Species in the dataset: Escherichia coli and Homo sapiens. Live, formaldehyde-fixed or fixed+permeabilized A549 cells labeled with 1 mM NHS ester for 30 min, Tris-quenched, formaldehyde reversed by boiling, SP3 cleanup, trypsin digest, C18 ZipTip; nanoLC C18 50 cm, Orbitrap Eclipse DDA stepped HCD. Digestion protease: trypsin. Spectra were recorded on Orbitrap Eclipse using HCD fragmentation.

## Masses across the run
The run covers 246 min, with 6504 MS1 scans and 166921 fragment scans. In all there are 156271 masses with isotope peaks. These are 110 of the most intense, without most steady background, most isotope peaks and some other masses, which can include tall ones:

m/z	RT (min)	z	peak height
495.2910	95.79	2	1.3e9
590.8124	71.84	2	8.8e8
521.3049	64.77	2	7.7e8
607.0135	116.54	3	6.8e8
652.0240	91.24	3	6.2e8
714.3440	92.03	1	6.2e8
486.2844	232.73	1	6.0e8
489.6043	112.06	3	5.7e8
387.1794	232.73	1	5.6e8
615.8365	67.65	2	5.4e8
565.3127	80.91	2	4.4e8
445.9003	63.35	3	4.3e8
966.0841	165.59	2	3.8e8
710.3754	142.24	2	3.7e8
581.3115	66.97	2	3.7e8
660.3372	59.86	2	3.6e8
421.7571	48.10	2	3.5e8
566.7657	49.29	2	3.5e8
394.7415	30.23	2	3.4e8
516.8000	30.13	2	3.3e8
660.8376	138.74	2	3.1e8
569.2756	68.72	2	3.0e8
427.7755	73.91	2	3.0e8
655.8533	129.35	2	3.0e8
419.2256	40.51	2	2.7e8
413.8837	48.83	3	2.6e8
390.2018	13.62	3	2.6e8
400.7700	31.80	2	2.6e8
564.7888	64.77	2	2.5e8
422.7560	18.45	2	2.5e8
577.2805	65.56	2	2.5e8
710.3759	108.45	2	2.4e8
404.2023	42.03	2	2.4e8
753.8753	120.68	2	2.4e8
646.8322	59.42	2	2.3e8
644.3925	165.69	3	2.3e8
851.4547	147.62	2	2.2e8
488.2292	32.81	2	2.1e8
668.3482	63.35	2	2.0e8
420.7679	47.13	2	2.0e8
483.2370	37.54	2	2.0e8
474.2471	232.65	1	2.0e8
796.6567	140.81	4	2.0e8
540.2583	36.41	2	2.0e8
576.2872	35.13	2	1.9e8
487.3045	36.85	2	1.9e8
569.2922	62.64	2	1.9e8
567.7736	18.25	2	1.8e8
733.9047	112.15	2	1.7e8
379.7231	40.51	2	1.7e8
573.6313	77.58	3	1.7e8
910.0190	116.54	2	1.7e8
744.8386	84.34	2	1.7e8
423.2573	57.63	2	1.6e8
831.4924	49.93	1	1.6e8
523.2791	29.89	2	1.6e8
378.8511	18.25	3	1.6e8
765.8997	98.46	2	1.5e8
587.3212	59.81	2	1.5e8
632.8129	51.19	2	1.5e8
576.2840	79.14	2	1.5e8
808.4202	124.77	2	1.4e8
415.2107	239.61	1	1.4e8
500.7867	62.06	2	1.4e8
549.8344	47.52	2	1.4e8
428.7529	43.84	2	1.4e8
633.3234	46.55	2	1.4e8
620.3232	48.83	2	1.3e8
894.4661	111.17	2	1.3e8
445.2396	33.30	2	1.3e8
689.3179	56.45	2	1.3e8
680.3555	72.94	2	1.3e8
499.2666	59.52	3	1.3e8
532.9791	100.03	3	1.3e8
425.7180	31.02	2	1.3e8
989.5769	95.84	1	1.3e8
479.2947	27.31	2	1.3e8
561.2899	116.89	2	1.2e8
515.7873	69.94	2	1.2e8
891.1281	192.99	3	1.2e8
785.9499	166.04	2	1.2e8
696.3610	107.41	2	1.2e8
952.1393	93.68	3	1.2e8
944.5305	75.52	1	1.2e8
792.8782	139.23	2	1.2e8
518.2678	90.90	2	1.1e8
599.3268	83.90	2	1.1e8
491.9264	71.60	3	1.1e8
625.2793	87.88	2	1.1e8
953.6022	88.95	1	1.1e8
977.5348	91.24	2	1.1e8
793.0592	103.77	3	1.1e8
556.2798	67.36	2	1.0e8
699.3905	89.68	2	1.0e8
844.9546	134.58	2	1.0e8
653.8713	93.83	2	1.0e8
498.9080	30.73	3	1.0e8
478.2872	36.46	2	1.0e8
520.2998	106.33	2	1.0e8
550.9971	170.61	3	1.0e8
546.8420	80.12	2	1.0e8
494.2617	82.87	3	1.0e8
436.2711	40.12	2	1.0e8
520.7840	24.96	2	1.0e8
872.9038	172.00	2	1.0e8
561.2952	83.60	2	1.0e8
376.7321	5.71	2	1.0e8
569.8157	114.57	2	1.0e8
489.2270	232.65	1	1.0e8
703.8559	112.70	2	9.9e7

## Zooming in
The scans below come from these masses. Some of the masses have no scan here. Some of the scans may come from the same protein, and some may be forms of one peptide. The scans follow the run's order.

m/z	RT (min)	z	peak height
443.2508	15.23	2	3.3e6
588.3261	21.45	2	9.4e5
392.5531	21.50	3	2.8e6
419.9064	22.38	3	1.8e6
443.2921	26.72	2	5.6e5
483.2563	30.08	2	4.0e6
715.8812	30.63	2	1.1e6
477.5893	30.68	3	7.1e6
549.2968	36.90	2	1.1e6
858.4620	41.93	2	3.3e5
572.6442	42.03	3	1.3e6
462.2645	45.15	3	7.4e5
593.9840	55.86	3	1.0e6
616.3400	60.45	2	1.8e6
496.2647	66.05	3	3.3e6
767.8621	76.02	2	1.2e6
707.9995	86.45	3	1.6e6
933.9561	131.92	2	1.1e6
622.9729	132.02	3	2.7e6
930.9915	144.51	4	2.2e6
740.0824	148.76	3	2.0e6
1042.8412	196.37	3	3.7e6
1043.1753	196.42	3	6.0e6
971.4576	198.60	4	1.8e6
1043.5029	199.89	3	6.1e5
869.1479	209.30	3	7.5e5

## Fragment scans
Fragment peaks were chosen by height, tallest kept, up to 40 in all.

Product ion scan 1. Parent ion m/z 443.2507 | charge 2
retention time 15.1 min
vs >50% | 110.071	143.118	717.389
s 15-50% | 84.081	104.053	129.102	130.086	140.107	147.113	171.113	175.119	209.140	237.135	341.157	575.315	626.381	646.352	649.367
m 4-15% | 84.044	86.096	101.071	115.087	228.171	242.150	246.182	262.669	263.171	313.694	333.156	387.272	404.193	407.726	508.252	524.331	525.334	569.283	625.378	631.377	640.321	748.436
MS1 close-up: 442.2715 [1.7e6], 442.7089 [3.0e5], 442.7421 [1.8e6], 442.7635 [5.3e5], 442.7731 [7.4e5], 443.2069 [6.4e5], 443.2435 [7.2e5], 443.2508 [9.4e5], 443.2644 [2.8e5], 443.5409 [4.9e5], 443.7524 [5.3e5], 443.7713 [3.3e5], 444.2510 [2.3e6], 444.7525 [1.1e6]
Ranking:
1. HVFGQAVK	very strong
Source protein: Coronin-1C (CORO1C, Q9ULV4)
Interpreted peaks:
84.044 imm Q-NH3
84.081 imm K-NH3
101.071 imm Q
110.071 imm H
129.102 y1-H2O
130.086 y1-NH3
147.113 y1
209.140 a2
228.171 y2-H2O
237.135 b2
246.182 y2
333.156 internal FGQ
404.193 internal FGQA
569.283 b5
640.321 b6
649.367 y6
748.436 y7

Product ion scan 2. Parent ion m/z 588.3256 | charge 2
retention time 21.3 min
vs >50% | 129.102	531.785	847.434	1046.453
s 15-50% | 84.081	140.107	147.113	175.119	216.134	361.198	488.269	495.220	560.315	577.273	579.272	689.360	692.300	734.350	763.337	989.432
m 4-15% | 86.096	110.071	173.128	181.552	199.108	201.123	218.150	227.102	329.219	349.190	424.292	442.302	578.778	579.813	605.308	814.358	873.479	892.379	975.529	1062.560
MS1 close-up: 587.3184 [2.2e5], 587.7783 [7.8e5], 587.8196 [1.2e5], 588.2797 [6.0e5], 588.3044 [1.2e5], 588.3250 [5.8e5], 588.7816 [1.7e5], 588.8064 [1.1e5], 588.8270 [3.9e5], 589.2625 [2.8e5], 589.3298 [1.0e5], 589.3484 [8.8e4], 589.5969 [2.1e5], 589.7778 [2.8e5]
Ranking:
1. ISKLEQQMAK	very strong
Source protein: Coronin-1C (CORO1C, Q9ULV4)
Interpreted peaks:
84.081 imm K-NH3
86.096 imm L/I
129.102 y1-H2O
147.113 y1
173.128 a2
201.123 b2
218.150 y2
329.219 b3
349.190 y3
424.292 b4-H2O
442.302 b4
488.269 y8²⁺
531.785 y9²⁺
579.813 p-NH3²⁺
605.308 y5
734.350 y6
847.434 y7
975.529 y8
1062.560 y9
Probably mixed in: KGPEADSEWR, charge 2, m/z 587.78; its peaks: y1 175.119, y2 361.198, y4 577.273, y5 692.300, y6 763.337, b8 814.358, y7 892.379, y8 989.432, y9 1046.453

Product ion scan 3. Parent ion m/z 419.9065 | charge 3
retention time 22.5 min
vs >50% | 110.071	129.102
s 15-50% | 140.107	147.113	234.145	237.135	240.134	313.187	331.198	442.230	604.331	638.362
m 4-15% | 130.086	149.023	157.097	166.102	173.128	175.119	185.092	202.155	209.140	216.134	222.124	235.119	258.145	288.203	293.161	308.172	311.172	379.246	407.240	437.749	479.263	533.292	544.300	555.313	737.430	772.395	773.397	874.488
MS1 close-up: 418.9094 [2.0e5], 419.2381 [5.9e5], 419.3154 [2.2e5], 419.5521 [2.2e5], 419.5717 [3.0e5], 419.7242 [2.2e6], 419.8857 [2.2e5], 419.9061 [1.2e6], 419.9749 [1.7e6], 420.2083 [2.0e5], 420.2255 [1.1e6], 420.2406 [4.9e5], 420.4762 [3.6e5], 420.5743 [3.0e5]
Ranking:
1. K(prop)QEIVAEKEK	strong
Source protein: Coronin-1C (CORO1C, Q9ULV4)
Interpreted peaks:
129.102 y1-H2O
130.086 y1-NH3
147.113 y1
157.097 b2²⁺
258.145 y2-H2O
313.187 b2
442.230 b3
533.292 y4
555.313 b4
604.331 y5

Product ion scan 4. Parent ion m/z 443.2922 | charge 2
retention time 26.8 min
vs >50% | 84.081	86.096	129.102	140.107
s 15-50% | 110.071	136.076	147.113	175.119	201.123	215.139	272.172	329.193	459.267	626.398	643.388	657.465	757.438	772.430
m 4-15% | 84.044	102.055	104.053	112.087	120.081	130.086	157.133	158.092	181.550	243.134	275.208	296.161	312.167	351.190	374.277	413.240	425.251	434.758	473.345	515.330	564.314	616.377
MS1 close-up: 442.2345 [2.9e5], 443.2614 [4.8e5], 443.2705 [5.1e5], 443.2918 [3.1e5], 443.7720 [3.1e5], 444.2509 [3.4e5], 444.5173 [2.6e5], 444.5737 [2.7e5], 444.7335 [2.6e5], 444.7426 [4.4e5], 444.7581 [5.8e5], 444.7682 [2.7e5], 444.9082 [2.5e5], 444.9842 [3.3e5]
Ranking:
1. DLK(prop)VVKK	moderate
Source protein: Coronin-1C (CORO1C, Q9ULV4), if the peptide is right
Interpreted peaks:
84.081 imm K-NH3
86.096 imm L/I
129.102 y1-H2O
130.086 y1-NH3
147.113 y1
201.123 a2
275.208 y2
374.277 y3
413.240 b3
473.345 y4
657.465 y5

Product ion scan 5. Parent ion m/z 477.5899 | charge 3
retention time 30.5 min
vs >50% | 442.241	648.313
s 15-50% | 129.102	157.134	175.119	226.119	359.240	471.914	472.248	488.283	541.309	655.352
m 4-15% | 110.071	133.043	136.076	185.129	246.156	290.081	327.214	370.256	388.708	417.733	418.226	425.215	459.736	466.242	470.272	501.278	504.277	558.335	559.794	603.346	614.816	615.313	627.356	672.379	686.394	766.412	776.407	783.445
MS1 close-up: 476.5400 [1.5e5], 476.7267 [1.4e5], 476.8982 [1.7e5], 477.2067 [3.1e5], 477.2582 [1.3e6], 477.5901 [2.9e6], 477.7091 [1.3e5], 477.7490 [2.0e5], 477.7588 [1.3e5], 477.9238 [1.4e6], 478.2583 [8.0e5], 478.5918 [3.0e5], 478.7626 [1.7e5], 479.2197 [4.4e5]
Ranking:
1. RGLDVNKC(cam)EIAR	very strong
Source protein: Coronin-1C (CORO1C, Q9ULV4)
Interpreted peaks:
133.043 imm C(cam)
157.134 internal IA-CO
175.119 y1
185.129 internal IA
246.156 y2
290.081 internal C(cam)E
327.214 b3
359.240 y3
388.708 y6²⁺
425.215 b4-NH3
442.241 b4
470.272 y4-H2O
471.914 p-NH3³⁺
472.248 b8²⁺
488.283 y4
541.309 b5
627.356 a6
648.313 y5
655.352 b6
776.407 y6
783.445 b7

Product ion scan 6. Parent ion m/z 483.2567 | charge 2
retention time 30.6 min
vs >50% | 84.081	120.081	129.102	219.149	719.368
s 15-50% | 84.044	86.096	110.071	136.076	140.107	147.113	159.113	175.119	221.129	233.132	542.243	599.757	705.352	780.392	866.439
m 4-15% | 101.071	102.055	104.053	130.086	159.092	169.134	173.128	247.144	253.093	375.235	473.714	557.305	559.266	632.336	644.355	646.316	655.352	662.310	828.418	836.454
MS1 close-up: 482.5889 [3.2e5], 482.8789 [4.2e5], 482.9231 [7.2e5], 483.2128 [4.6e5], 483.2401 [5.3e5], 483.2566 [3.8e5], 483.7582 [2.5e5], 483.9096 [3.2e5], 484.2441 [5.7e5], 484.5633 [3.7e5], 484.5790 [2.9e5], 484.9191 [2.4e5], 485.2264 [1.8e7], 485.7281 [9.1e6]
Ranking:
1. VFSGK(prop)SER	strong
Source protein: Heterogeneous nuclear ribonucleoprotein L (HNRNPL, P14866)
Interpreted peaks:
84.044 imm E-H2O
102.055 imm E
120.081 imm F
175.119 y1
219.149 a2
247.144 b2
557.305 b5-H2O
632.336 y5
719.368 y6
866.439 y7

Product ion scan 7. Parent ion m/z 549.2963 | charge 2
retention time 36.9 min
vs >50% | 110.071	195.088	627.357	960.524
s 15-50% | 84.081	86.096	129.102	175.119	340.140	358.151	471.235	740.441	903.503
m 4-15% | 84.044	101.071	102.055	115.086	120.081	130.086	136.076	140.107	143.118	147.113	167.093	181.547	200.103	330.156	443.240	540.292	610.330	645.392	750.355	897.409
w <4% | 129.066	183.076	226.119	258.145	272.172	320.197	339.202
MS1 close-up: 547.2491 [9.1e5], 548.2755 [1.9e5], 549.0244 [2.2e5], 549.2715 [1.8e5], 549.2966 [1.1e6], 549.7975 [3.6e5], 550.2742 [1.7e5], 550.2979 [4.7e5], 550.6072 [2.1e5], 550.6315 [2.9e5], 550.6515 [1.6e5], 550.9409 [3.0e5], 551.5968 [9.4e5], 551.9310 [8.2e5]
Ranking:
1. HGYIPGK(prop)NR	strong
Source protein: Coronin-1C (CORO1C, Q9ULV4)
Interpreted peaks:
86.096 imm L/I
110.071 imm H
136.076 imm Y
167.093 a2
175.119 y1
195.088 b2
330.156 a3
339.202 internal PGK(prop)
340.140 b3-H2O
358.151 b3
443.240 a4
471.235 b4
540.292 p-H2O²⁺
610.330 y5-NH3
627.357 y5
740.441 y6
903.503 y7
960.524 y8

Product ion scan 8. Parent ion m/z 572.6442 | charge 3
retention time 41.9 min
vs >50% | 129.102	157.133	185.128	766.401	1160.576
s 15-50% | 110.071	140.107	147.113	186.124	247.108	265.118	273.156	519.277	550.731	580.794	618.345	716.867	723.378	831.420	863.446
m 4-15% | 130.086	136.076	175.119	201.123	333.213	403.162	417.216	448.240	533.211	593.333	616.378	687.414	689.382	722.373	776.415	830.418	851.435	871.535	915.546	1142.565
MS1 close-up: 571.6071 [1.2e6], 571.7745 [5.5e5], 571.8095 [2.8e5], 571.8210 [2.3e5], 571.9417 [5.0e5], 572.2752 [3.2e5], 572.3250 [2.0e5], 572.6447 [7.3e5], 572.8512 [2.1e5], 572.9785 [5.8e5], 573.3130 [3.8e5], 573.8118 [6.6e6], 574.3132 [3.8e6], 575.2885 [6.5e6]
Ranking:
1. ALVSGKPAESSAVAATEK	very strong
Source protein: NADH dehydrogenase [ubiquinone] 1 alpha subcomplex subunit 7 (NDUFA7, O95182)
Interpreted peaks:
129.102 y1-H2O
130.086 y1-NH3
147.113 y1
157.133 a2
185.128 b2
186.124 internal GK
273.156 internal SGK
448.240 y4
519.277 y5
580.794 y12²⁺
618.345 y6
689.382 y7
716.867 y15²⁺
766.401 y16²⁺
776.415 y8
863.446 y9
1142.565 y12-H2O
1160.576 y12

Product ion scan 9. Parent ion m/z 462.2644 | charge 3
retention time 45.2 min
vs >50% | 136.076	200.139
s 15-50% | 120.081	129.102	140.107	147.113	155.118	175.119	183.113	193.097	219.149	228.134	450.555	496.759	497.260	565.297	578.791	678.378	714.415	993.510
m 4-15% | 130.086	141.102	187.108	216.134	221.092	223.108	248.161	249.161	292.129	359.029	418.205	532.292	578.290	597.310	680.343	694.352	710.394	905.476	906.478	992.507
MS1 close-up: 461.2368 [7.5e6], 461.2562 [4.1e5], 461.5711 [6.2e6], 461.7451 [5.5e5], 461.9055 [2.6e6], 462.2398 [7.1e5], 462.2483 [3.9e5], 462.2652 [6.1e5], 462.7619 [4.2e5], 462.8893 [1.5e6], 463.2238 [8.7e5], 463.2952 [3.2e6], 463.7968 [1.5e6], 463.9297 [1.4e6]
Ranking:
1. NILDSKPTANK(prop)K	very weak
Source protein: Coronin-1C (CORO1C, Q9ULV4), if the peptide is right
Interpreted peaks:
129.102 y1-H2O
130.086 y1-NH3
147.113 y1
200.139 a2
228.134 b2
714.415 y6

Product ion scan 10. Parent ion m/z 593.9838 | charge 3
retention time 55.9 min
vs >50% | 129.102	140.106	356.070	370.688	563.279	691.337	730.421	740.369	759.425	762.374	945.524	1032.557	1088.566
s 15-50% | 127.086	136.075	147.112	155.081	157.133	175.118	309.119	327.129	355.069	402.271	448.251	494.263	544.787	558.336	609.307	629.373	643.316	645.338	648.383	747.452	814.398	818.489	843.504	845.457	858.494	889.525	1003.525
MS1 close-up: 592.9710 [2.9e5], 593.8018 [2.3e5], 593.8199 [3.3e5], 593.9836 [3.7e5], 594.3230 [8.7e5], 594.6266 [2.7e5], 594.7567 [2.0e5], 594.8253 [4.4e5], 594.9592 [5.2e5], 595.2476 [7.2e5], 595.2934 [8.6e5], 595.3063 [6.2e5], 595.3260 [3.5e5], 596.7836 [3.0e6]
Ranking:
1. IAHAK(prop)AVAAEAQDTATR	strong
Source protein: Laminin subunit alpha-5 (LAMA5, O15230)
Interpreted peaks:
157.133 a2
175.118 y1
448.251 y4
563.279 y5
648.383 b6
691.337 y6
730.421 b7-NH3
747.452 b7
762.374 y7
818.489 b8
889.525 b9

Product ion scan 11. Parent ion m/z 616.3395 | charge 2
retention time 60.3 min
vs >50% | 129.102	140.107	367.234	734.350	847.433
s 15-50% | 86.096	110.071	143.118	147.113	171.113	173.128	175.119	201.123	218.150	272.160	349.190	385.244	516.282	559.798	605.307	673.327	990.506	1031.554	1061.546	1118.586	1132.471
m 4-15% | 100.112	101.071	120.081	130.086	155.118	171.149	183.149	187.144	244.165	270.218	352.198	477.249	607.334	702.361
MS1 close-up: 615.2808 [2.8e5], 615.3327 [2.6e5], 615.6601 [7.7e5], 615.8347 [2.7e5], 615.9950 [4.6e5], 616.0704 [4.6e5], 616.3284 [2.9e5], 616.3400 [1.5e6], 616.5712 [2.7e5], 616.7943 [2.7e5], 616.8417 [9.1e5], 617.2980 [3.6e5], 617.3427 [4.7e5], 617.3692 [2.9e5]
Relative to scan 2, the neutral mass is about 56.03 Da heavier. Shared peaks include that scan's b2, y1, y2, y3, y5, y6 and y7. Shifted by that mass, divided by the ion's charge: scan 2's b3 to 385.244, y8 to 1031.554, y8²⁺ to 516.282, y9 to 1118.586, y9²⁺ to 559.798.
Ranking:
1. ISK(prop)LEQQMAK	strong
Source protein: Coronin-1C (CORO1C, Q9ULV4)
Interpreted peaks:
86.096 imm L/I
101.071 imm Q
129.102 y1-H2O
130.086 y1-NH3
147.113 y1
173.128 a2
201.123 b2
218.150 y2
244.165 internal SK(prop)-CO
272.160 internal SK(prop)
349.190 y3
367.234 b3-H2O
385.244 b3
477.249 y4
516.282 y8²⁺
559.798 y9²⁺
605.307 y5
607.334 p-H2O²⁺
734.350 y6
847.433 y7
1031.554 y8
1118.586 y9

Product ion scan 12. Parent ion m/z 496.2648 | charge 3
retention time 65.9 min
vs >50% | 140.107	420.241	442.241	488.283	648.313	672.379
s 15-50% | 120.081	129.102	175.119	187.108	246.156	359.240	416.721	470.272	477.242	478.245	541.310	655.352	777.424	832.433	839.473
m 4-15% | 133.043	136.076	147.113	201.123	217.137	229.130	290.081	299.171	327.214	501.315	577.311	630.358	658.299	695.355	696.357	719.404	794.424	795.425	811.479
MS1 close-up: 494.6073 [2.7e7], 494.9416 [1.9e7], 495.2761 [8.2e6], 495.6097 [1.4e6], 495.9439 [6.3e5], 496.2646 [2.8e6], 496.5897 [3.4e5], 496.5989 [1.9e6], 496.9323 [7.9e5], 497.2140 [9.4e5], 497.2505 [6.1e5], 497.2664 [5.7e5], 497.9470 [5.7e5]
Against scan 5, the neutral mass is about 56.02 Da heavier. The peaks in common include scan 5's b4, b5, b6, y1, y2, y3, y4 and y5. Shifted by that mass, divided by the ion's charge: scan 5's b7 to 839.473, y6 to 832.433, y6²⁺ to 416.721.
Ranking:
1. RGLDVNK(prop)C(cam)EIAR	strong
Source protein: Coronin-1C (CORO1C, Q9ULV4)
Interpreted peaks:
133.043 imm C(cam)
175.119 y1
229.130 y2-NH3
246.156 y2
290.081 internal C(cam)E
299.171 internal NK(prop)
327.214 b3
359.240 y3
416.721 y6²⁺
420.241 b7²⁺
442.241 b4
470.272 y4-H2O
488.283 y4
541.310 b5
648.313 y5
655.352 b6
811.479 a7
832.433 y6
839.473 b7

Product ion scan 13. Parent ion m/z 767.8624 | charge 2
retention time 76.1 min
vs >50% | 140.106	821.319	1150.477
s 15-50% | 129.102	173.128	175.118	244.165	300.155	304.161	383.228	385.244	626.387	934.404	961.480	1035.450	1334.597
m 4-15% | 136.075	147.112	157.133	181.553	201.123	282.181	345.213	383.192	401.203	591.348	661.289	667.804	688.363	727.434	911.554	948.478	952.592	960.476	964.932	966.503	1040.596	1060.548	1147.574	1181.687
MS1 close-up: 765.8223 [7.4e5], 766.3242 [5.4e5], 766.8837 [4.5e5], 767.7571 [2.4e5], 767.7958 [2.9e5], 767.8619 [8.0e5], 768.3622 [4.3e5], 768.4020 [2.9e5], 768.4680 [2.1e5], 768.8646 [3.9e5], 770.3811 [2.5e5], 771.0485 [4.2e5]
Ranking:
1. SIK(prop)DTIC(cam)NQDER	strong
Source protein: Coronin-1C (CORO1C, Q9ULV4)
Interpreted peaks:
173.128 a2
175.118 y1
201.123 b2
300.155 internal K(prop)D
304.161 y2
383.192 internal K(prop)DT-H2O
385.244 b3
401.203 internal K(prop)DT
661.289 y5
667.804 y10²⁺
821.319 y6
934.404 y7
1035.450 y8
1150.477 y9
1334.597 y10

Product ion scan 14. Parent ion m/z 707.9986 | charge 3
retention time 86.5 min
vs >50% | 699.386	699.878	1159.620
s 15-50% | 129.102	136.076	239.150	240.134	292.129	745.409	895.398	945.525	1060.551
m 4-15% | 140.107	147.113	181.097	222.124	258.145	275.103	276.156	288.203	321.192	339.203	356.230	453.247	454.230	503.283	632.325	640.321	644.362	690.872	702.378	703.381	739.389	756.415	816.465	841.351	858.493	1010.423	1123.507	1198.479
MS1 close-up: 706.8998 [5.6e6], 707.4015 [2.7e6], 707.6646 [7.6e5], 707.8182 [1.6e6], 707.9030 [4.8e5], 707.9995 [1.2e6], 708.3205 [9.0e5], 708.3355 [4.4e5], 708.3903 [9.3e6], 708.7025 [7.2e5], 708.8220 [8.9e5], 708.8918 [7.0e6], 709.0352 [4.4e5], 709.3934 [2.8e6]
Ranking:
1. HVFGQAVK(prop)NDQC(cam)YDDIR at M+1	weak
Source protein: Coronin-1C (CORO1C, Q9ULV4), if the peptide is right
Interpreted peaks:
136.076 imm Y
288.203 y2
640.321 b6
739.389 b7
841.351 y6
1198.479 y9

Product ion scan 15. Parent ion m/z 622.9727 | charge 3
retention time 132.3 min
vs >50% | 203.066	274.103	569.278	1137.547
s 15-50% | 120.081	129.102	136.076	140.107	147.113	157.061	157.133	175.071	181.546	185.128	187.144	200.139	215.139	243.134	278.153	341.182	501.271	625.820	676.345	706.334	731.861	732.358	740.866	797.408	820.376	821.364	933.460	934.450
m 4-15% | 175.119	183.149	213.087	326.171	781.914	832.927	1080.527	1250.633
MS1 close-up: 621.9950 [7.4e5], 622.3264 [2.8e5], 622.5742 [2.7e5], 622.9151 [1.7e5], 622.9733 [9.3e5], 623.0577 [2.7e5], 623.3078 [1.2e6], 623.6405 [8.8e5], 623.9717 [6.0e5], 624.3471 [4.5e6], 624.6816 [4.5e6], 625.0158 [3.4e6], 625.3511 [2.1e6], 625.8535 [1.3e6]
Ranking:
1. SDALETLGFLNHYQMK	very strong
Source protein: Heterogeneous nuclear ribonucleoprotein L (HNRNPL, P14866)
Interpreted peaks:
120.081 imm F
129.102 y1-H2O
136.076 imm Y
147.113 y1
157.133 internal AL-CO
175.071 a2
185.128 internal AL
187.144 internal TL-CO
203.066 b2
215.139 internal TL
243.134 internal LE
274.103 b3
278.153 y2
569.278 y4
625.820 y10²⁺
676.345 y11²⁺
706.334 y5
731.861 y12-H2O²⁺
732.358 y12-NH3²⁺
740.866 y12²⁺
797.408 y13²⁺
820.376 y6
832.927 y14²⁺
933.460 y7
934.450 b9
1080.527 y8
1137.547 y9
1250.633 y10

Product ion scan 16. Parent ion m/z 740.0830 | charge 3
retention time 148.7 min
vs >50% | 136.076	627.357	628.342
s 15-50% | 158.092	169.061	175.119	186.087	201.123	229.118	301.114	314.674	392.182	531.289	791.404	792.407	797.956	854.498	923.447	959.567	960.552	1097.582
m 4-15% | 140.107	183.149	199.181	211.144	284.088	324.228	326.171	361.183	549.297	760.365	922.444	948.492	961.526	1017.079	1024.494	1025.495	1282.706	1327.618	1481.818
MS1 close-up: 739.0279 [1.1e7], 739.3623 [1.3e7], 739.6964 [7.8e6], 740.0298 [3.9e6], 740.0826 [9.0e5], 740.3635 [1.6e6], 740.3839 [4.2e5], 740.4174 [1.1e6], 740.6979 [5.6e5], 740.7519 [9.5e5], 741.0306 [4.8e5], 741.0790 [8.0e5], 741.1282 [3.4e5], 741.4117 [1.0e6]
Ranking:
1. NADPILISLK(prop)HGYIPGK(prop)NR	very weak
Source protein: Coronin-1C (CORO1C, Q9ULV4), if the peptide is right
Interpreted peaks:
136.076 imm Y
158.092 a2
169.061 b2-NH3
175.119 y1
183.149 internal PI-CO
186.087 b2
201.123 internal IS
211.144 internal PI
284.088 b3-NH3
301.114 b3
324.228 internal PIL
326.171 internal DPI
549.297 y9²⁺
627.357 y5
797.956 y13²⁺
854.498 y14²⁺
959.567 y16²⁺
1017.079 y17²⁺
1097.582 y9
1481.818 y12

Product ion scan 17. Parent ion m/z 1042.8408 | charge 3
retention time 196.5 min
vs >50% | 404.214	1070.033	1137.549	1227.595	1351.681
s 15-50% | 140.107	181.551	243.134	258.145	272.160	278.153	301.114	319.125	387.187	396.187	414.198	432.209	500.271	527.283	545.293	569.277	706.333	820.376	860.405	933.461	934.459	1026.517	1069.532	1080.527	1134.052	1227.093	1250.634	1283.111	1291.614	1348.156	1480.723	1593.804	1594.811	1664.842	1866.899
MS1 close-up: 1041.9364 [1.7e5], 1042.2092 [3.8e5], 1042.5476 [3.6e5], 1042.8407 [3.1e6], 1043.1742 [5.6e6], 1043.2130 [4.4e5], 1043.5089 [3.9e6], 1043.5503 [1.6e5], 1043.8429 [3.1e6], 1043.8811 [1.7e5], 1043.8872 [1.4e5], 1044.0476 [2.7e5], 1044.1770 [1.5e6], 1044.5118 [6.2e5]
Compared with scan 15, the neutral mass is about 1259.60 Da heavier. Shared peaks include scan 15's y2, y4, y5, y6, y7, y8, y9 and y10.
Ranking:
1. SSSGLLEWESK(prop)SDALETLGFLNHYQMK	strong
Source protein: Heterogeneous nuclear ribonucleoprotein L (HNRNPL, P14866)
Interpreted peaks:
243.134 internal LE
258.145 internal SGL
272.160 internal SK(prop)
278.153 y2
301.114 b4-H2O
319.125 b4
387.187 internal K(prop)SD
404.214 a5
414.198 b5-H2O
432.209 b5
527.283 b6-H2O
545.293 b6
569.277 y4
706.333 y5
820.376 y6
933.461 y7
934.459 y7+i
1069.532 y18²⁺
1070.033 y18²⁺+i
1080.527 y8
1134.052 y19²⁺
1137.549 y9
1227.093 y20²⁺
1227.595 y20²⁺+i
1250.634 y10
1283.111 y21-NH3²⁺
1291.614 y21²⁺
1348.156 y22²⁺
1351.681 y11
1480.723 y12
1593.804 y13
1594.811 y13+i
1664.842 y14
1866.899 y16

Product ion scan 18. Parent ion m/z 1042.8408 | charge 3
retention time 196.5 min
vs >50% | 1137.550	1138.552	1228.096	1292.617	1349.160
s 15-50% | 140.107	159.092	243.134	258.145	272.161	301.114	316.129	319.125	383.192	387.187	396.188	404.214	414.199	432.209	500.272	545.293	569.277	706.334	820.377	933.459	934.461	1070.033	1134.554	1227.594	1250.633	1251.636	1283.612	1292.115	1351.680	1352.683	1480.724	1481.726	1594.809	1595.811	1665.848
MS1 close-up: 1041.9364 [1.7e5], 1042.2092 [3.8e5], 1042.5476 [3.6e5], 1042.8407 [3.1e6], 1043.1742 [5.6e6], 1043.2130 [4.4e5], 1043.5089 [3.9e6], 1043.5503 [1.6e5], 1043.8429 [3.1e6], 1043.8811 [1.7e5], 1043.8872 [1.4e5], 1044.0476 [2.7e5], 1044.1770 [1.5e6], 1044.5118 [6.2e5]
Ranking:
1. SSSGLLEWESK(prop)SDALETLGFLNHYQMK	very weak
Source protein: Heterogeneous nuclear ribonucleoprotein L (HNRNPL, P14866), if the peptide is right
Interpreted peaks:
159.092 imm W
258.145 internal SGL
272.161 internal TLG
301.114 b4-H2O
319.125 b4
387.187 internal K(prop)SD
404.214 a5
414.199 b5-H2O
432.209 b5
545.293 b6
569.277 y4
706.334 y5
820.377 y6
933.459 y7
1137.550 y9
1138.552 y9+i
1250.633 y10
1351.680 y11
1352.683 y11+i
1480.724 y12
1481.726 y12+i

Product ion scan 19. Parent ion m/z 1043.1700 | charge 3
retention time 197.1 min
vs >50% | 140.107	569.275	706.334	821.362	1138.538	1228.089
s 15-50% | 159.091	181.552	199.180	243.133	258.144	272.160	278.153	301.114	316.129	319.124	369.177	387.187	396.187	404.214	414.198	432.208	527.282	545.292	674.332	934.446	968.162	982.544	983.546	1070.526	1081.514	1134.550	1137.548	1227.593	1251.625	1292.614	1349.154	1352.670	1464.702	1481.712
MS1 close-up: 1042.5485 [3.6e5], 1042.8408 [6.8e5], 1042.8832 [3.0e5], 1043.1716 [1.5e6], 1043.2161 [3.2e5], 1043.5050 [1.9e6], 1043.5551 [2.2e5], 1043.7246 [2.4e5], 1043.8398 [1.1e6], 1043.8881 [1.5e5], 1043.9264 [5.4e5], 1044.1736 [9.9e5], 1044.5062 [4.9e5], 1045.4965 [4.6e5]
Ranking:
1. SSSGLLEWESK(cam)SDALETLGFLNHYQMK	very weak
Source protein: Heterogeneous nuclear ribonucleoprotein L (HNRNPL, P14866), if the peptide is right
Interpreted peaks:
159.091 imm W
258.144 internal SGL
272.160 internal TLG
278.153 y2
301.114 b4-H2O
319.124 b4
387.187 internal SDAL
404.214 a5
414.198 b5-H2O
432.208 b5
527.282 b6-H2O
545.292 b6
569.275 y4
674.332 b7
706.334 y5
1134.550 y19²⁺
1137.548 y9
1227.593 y20²⁺
1228.089 y20²⁺+i

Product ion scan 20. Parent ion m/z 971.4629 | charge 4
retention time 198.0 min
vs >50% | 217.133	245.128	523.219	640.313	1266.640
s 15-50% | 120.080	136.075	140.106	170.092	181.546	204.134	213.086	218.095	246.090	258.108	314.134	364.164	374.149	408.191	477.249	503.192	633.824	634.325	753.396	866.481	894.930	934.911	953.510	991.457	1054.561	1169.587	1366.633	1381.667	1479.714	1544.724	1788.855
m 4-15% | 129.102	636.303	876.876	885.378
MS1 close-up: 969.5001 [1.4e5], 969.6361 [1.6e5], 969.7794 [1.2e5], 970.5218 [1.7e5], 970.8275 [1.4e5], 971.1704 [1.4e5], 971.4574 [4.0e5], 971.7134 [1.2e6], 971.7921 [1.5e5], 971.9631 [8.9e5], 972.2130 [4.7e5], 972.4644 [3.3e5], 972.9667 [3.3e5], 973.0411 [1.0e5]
Ranking:
1. NMQEPIALHEMDTSN(deam)GVLLPFYDPDTSIIYLC(cam)GK	moderate
Source protein: Coronin-1C (CORO1C, Q9ULV4), if the peptide is right
Interpreted peaks:
120.080 imm F
129.102 y1-H2O
136.075 imm Y
204.134 y2
213.086 internal DP
217.133 internal PF-CO
218.095 a2
245.128 internal PF
246.090 b2
258.108 internal QE
314.134 internal PDT
364.164 y3
374.149 b3
408.191 internal PFY
477.249 y4
503.192 b4
523.219 internal PFYD
633.824 y11²⁺
634.325 y11²⁺+i
640.313 y5
753.396 y6
866.481 y7
885.378 b16²⁺
894.930 y15²⁺
934.911 b17²⁺
953.510 y8
991.457 b18²⁺
1054.561 y9
1169.587 y10
1266.640 y11
1381.667 y12
1544.724 y13
1788.855 y15

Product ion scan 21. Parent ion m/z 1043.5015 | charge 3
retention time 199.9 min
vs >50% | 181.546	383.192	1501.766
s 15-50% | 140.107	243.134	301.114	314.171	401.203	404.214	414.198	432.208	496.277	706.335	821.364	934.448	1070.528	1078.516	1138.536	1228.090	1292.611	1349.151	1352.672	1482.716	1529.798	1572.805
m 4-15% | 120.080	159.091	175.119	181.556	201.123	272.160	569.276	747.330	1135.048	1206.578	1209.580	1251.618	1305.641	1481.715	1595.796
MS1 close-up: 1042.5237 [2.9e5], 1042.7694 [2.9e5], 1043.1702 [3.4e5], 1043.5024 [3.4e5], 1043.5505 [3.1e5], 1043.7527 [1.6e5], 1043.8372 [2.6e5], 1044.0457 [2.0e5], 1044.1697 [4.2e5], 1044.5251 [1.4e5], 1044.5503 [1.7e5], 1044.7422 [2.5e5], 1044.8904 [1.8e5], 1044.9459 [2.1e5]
Ranking:
1. SSSGLLEWESK(cm)SDALETLGFLNHYQMK	very weak
Source protein: Heterogeneous nuclear ribonucleoprotein L (HNRNPL, P14866), if the peptide is right
Interpreted peaks:
120.080 imm F
159.091 imm W
272.160 internal TLG
301.114 b4-H2O
314.171 internal ALE
401.203 internal ETLG
404.214 a5
414.198 b5-H2O
432.208 b5
569.276 y4
706.335 y5
1070.528 y18²⁺
1135.048 y19²⁺
1228.090 y20²⁺
1292.611 y21²⁺
1349.151 y22²⁺

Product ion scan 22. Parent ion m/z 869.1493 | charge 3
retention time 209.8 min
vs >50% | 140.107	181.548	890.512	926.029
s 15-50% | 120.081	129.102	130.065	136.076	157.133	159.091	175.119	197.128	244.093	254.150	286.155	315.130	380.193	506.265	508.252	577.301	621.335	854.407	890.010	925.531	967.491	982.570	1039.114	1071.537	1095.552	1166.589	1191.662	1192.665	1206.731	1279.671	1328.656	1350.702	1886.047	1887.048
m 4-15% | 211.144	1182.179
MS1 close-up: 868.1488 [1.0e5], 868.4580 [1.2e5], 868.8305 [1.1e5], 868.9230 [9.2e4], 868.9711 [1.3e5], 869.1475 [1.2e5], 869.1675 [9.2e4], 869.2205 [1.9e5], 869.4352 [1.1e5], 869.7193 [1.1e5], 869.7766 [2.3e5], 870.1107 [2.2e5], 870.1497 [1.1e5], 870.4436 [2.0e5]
Ranking: unidentified

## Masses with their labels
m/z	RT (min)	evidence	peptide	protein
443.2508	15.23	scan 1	HVFGQAVK	CORO1C
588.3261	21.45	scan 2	ISKLEQQMAK	CORO1C
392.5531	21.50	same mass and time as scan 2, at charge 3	ISKLEQQMAK	CORO1C
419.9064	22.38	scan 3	K(prop)QEIVAEKEK	CORO1C
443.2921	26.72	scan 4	DLK(prop)VVKK (uncertain)	CORO1C, if the peptide is right
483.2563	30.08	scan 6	VFSGK(prop)SER	HNRNPL
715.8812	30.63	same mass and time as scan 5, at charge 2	RGLDVNKC(cam)EIAR	CORO1C
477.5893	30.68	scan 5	RGLDVNKC(cam)EIAR	CORO1C
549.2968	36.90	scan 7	HGYIPGK(prop)NR	CORO1C
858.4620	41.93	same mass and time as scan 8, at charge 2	ALVSGKPAESSAVAATEK	NDUFA7
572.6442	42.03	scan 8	ALVSGKPAESSAVAATEK	NDUFA7
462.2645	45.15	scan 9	NILDSKPTANK(prop)K (only a guess)	CORO1C, if the peptide is right
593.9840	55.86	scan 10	IAHAK(prop)AVAAEAQDTATR	LAMA5
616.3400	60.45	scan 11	ISK(prop)LEQQMAK	CORO1C
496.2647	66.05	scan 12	RGLDVNK(prop)C(cam)EIAR	CORO1C
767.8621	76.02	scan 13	SIK(prop)DTIC(cam)NQDER	CORO1C
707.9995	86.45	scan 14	HVFGQAVK(prop)NDQC(cam)YDDIR at M+1 (only a guess)	CORO1C, if the peptide is right
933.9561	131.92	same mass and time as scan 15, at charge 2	SDALETLGFLNHYQMK	HNRNPL
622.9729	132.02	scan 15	SDALETLGFLNHYQMK	HNRNPL
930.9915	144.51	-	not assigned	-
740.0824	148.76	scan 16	NADPILISLK(prop)HGYIPGK(prop)NR (only a guess)	CORO1C, if the peptide is right
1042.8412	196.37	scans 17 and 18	SSSGLLEWESK(prop)SDALETLGFLNHYQMK	HNRNPL
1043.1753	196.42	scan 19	SSSGLLEWESK(cam)SDALETLGFLNHYQMK (only a guess)	HNRNPL, if the peptide is right
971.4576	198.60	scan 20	NMQEPIALHEMDTSN(deam)GVLLPFYDPDTSIIYLC(cam)GK (uncertain)	CORO1C, if the peptide is right
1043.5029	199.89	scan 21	SSSGLLEWESK(cm)SDALETLGFLNHYQMK (only a guess)	HNRNPL, if the peptide is right
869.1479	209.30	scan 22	not assigned	-

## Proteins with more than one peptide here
- Scans 1, 2, 3, 5, 7, 11, 12 and 13: 6 peptides of Coronin-1C (CORO1C, Q9ULV4). These scans cover residues 12-19, 205-214, 323-334, 392-400 and 450-471 of its 474 residues. Scans 4, 9, 14, 16 and 20 may belong here too.
- Scans 6, 15 and 17: 3 peptides of Heterogeneous nuclear ribonucleoprotein L (HNRNPL, P14866). These scans cover residues 534-568 of its 589 residues. Scans 18, 19 and 21 may belong here too.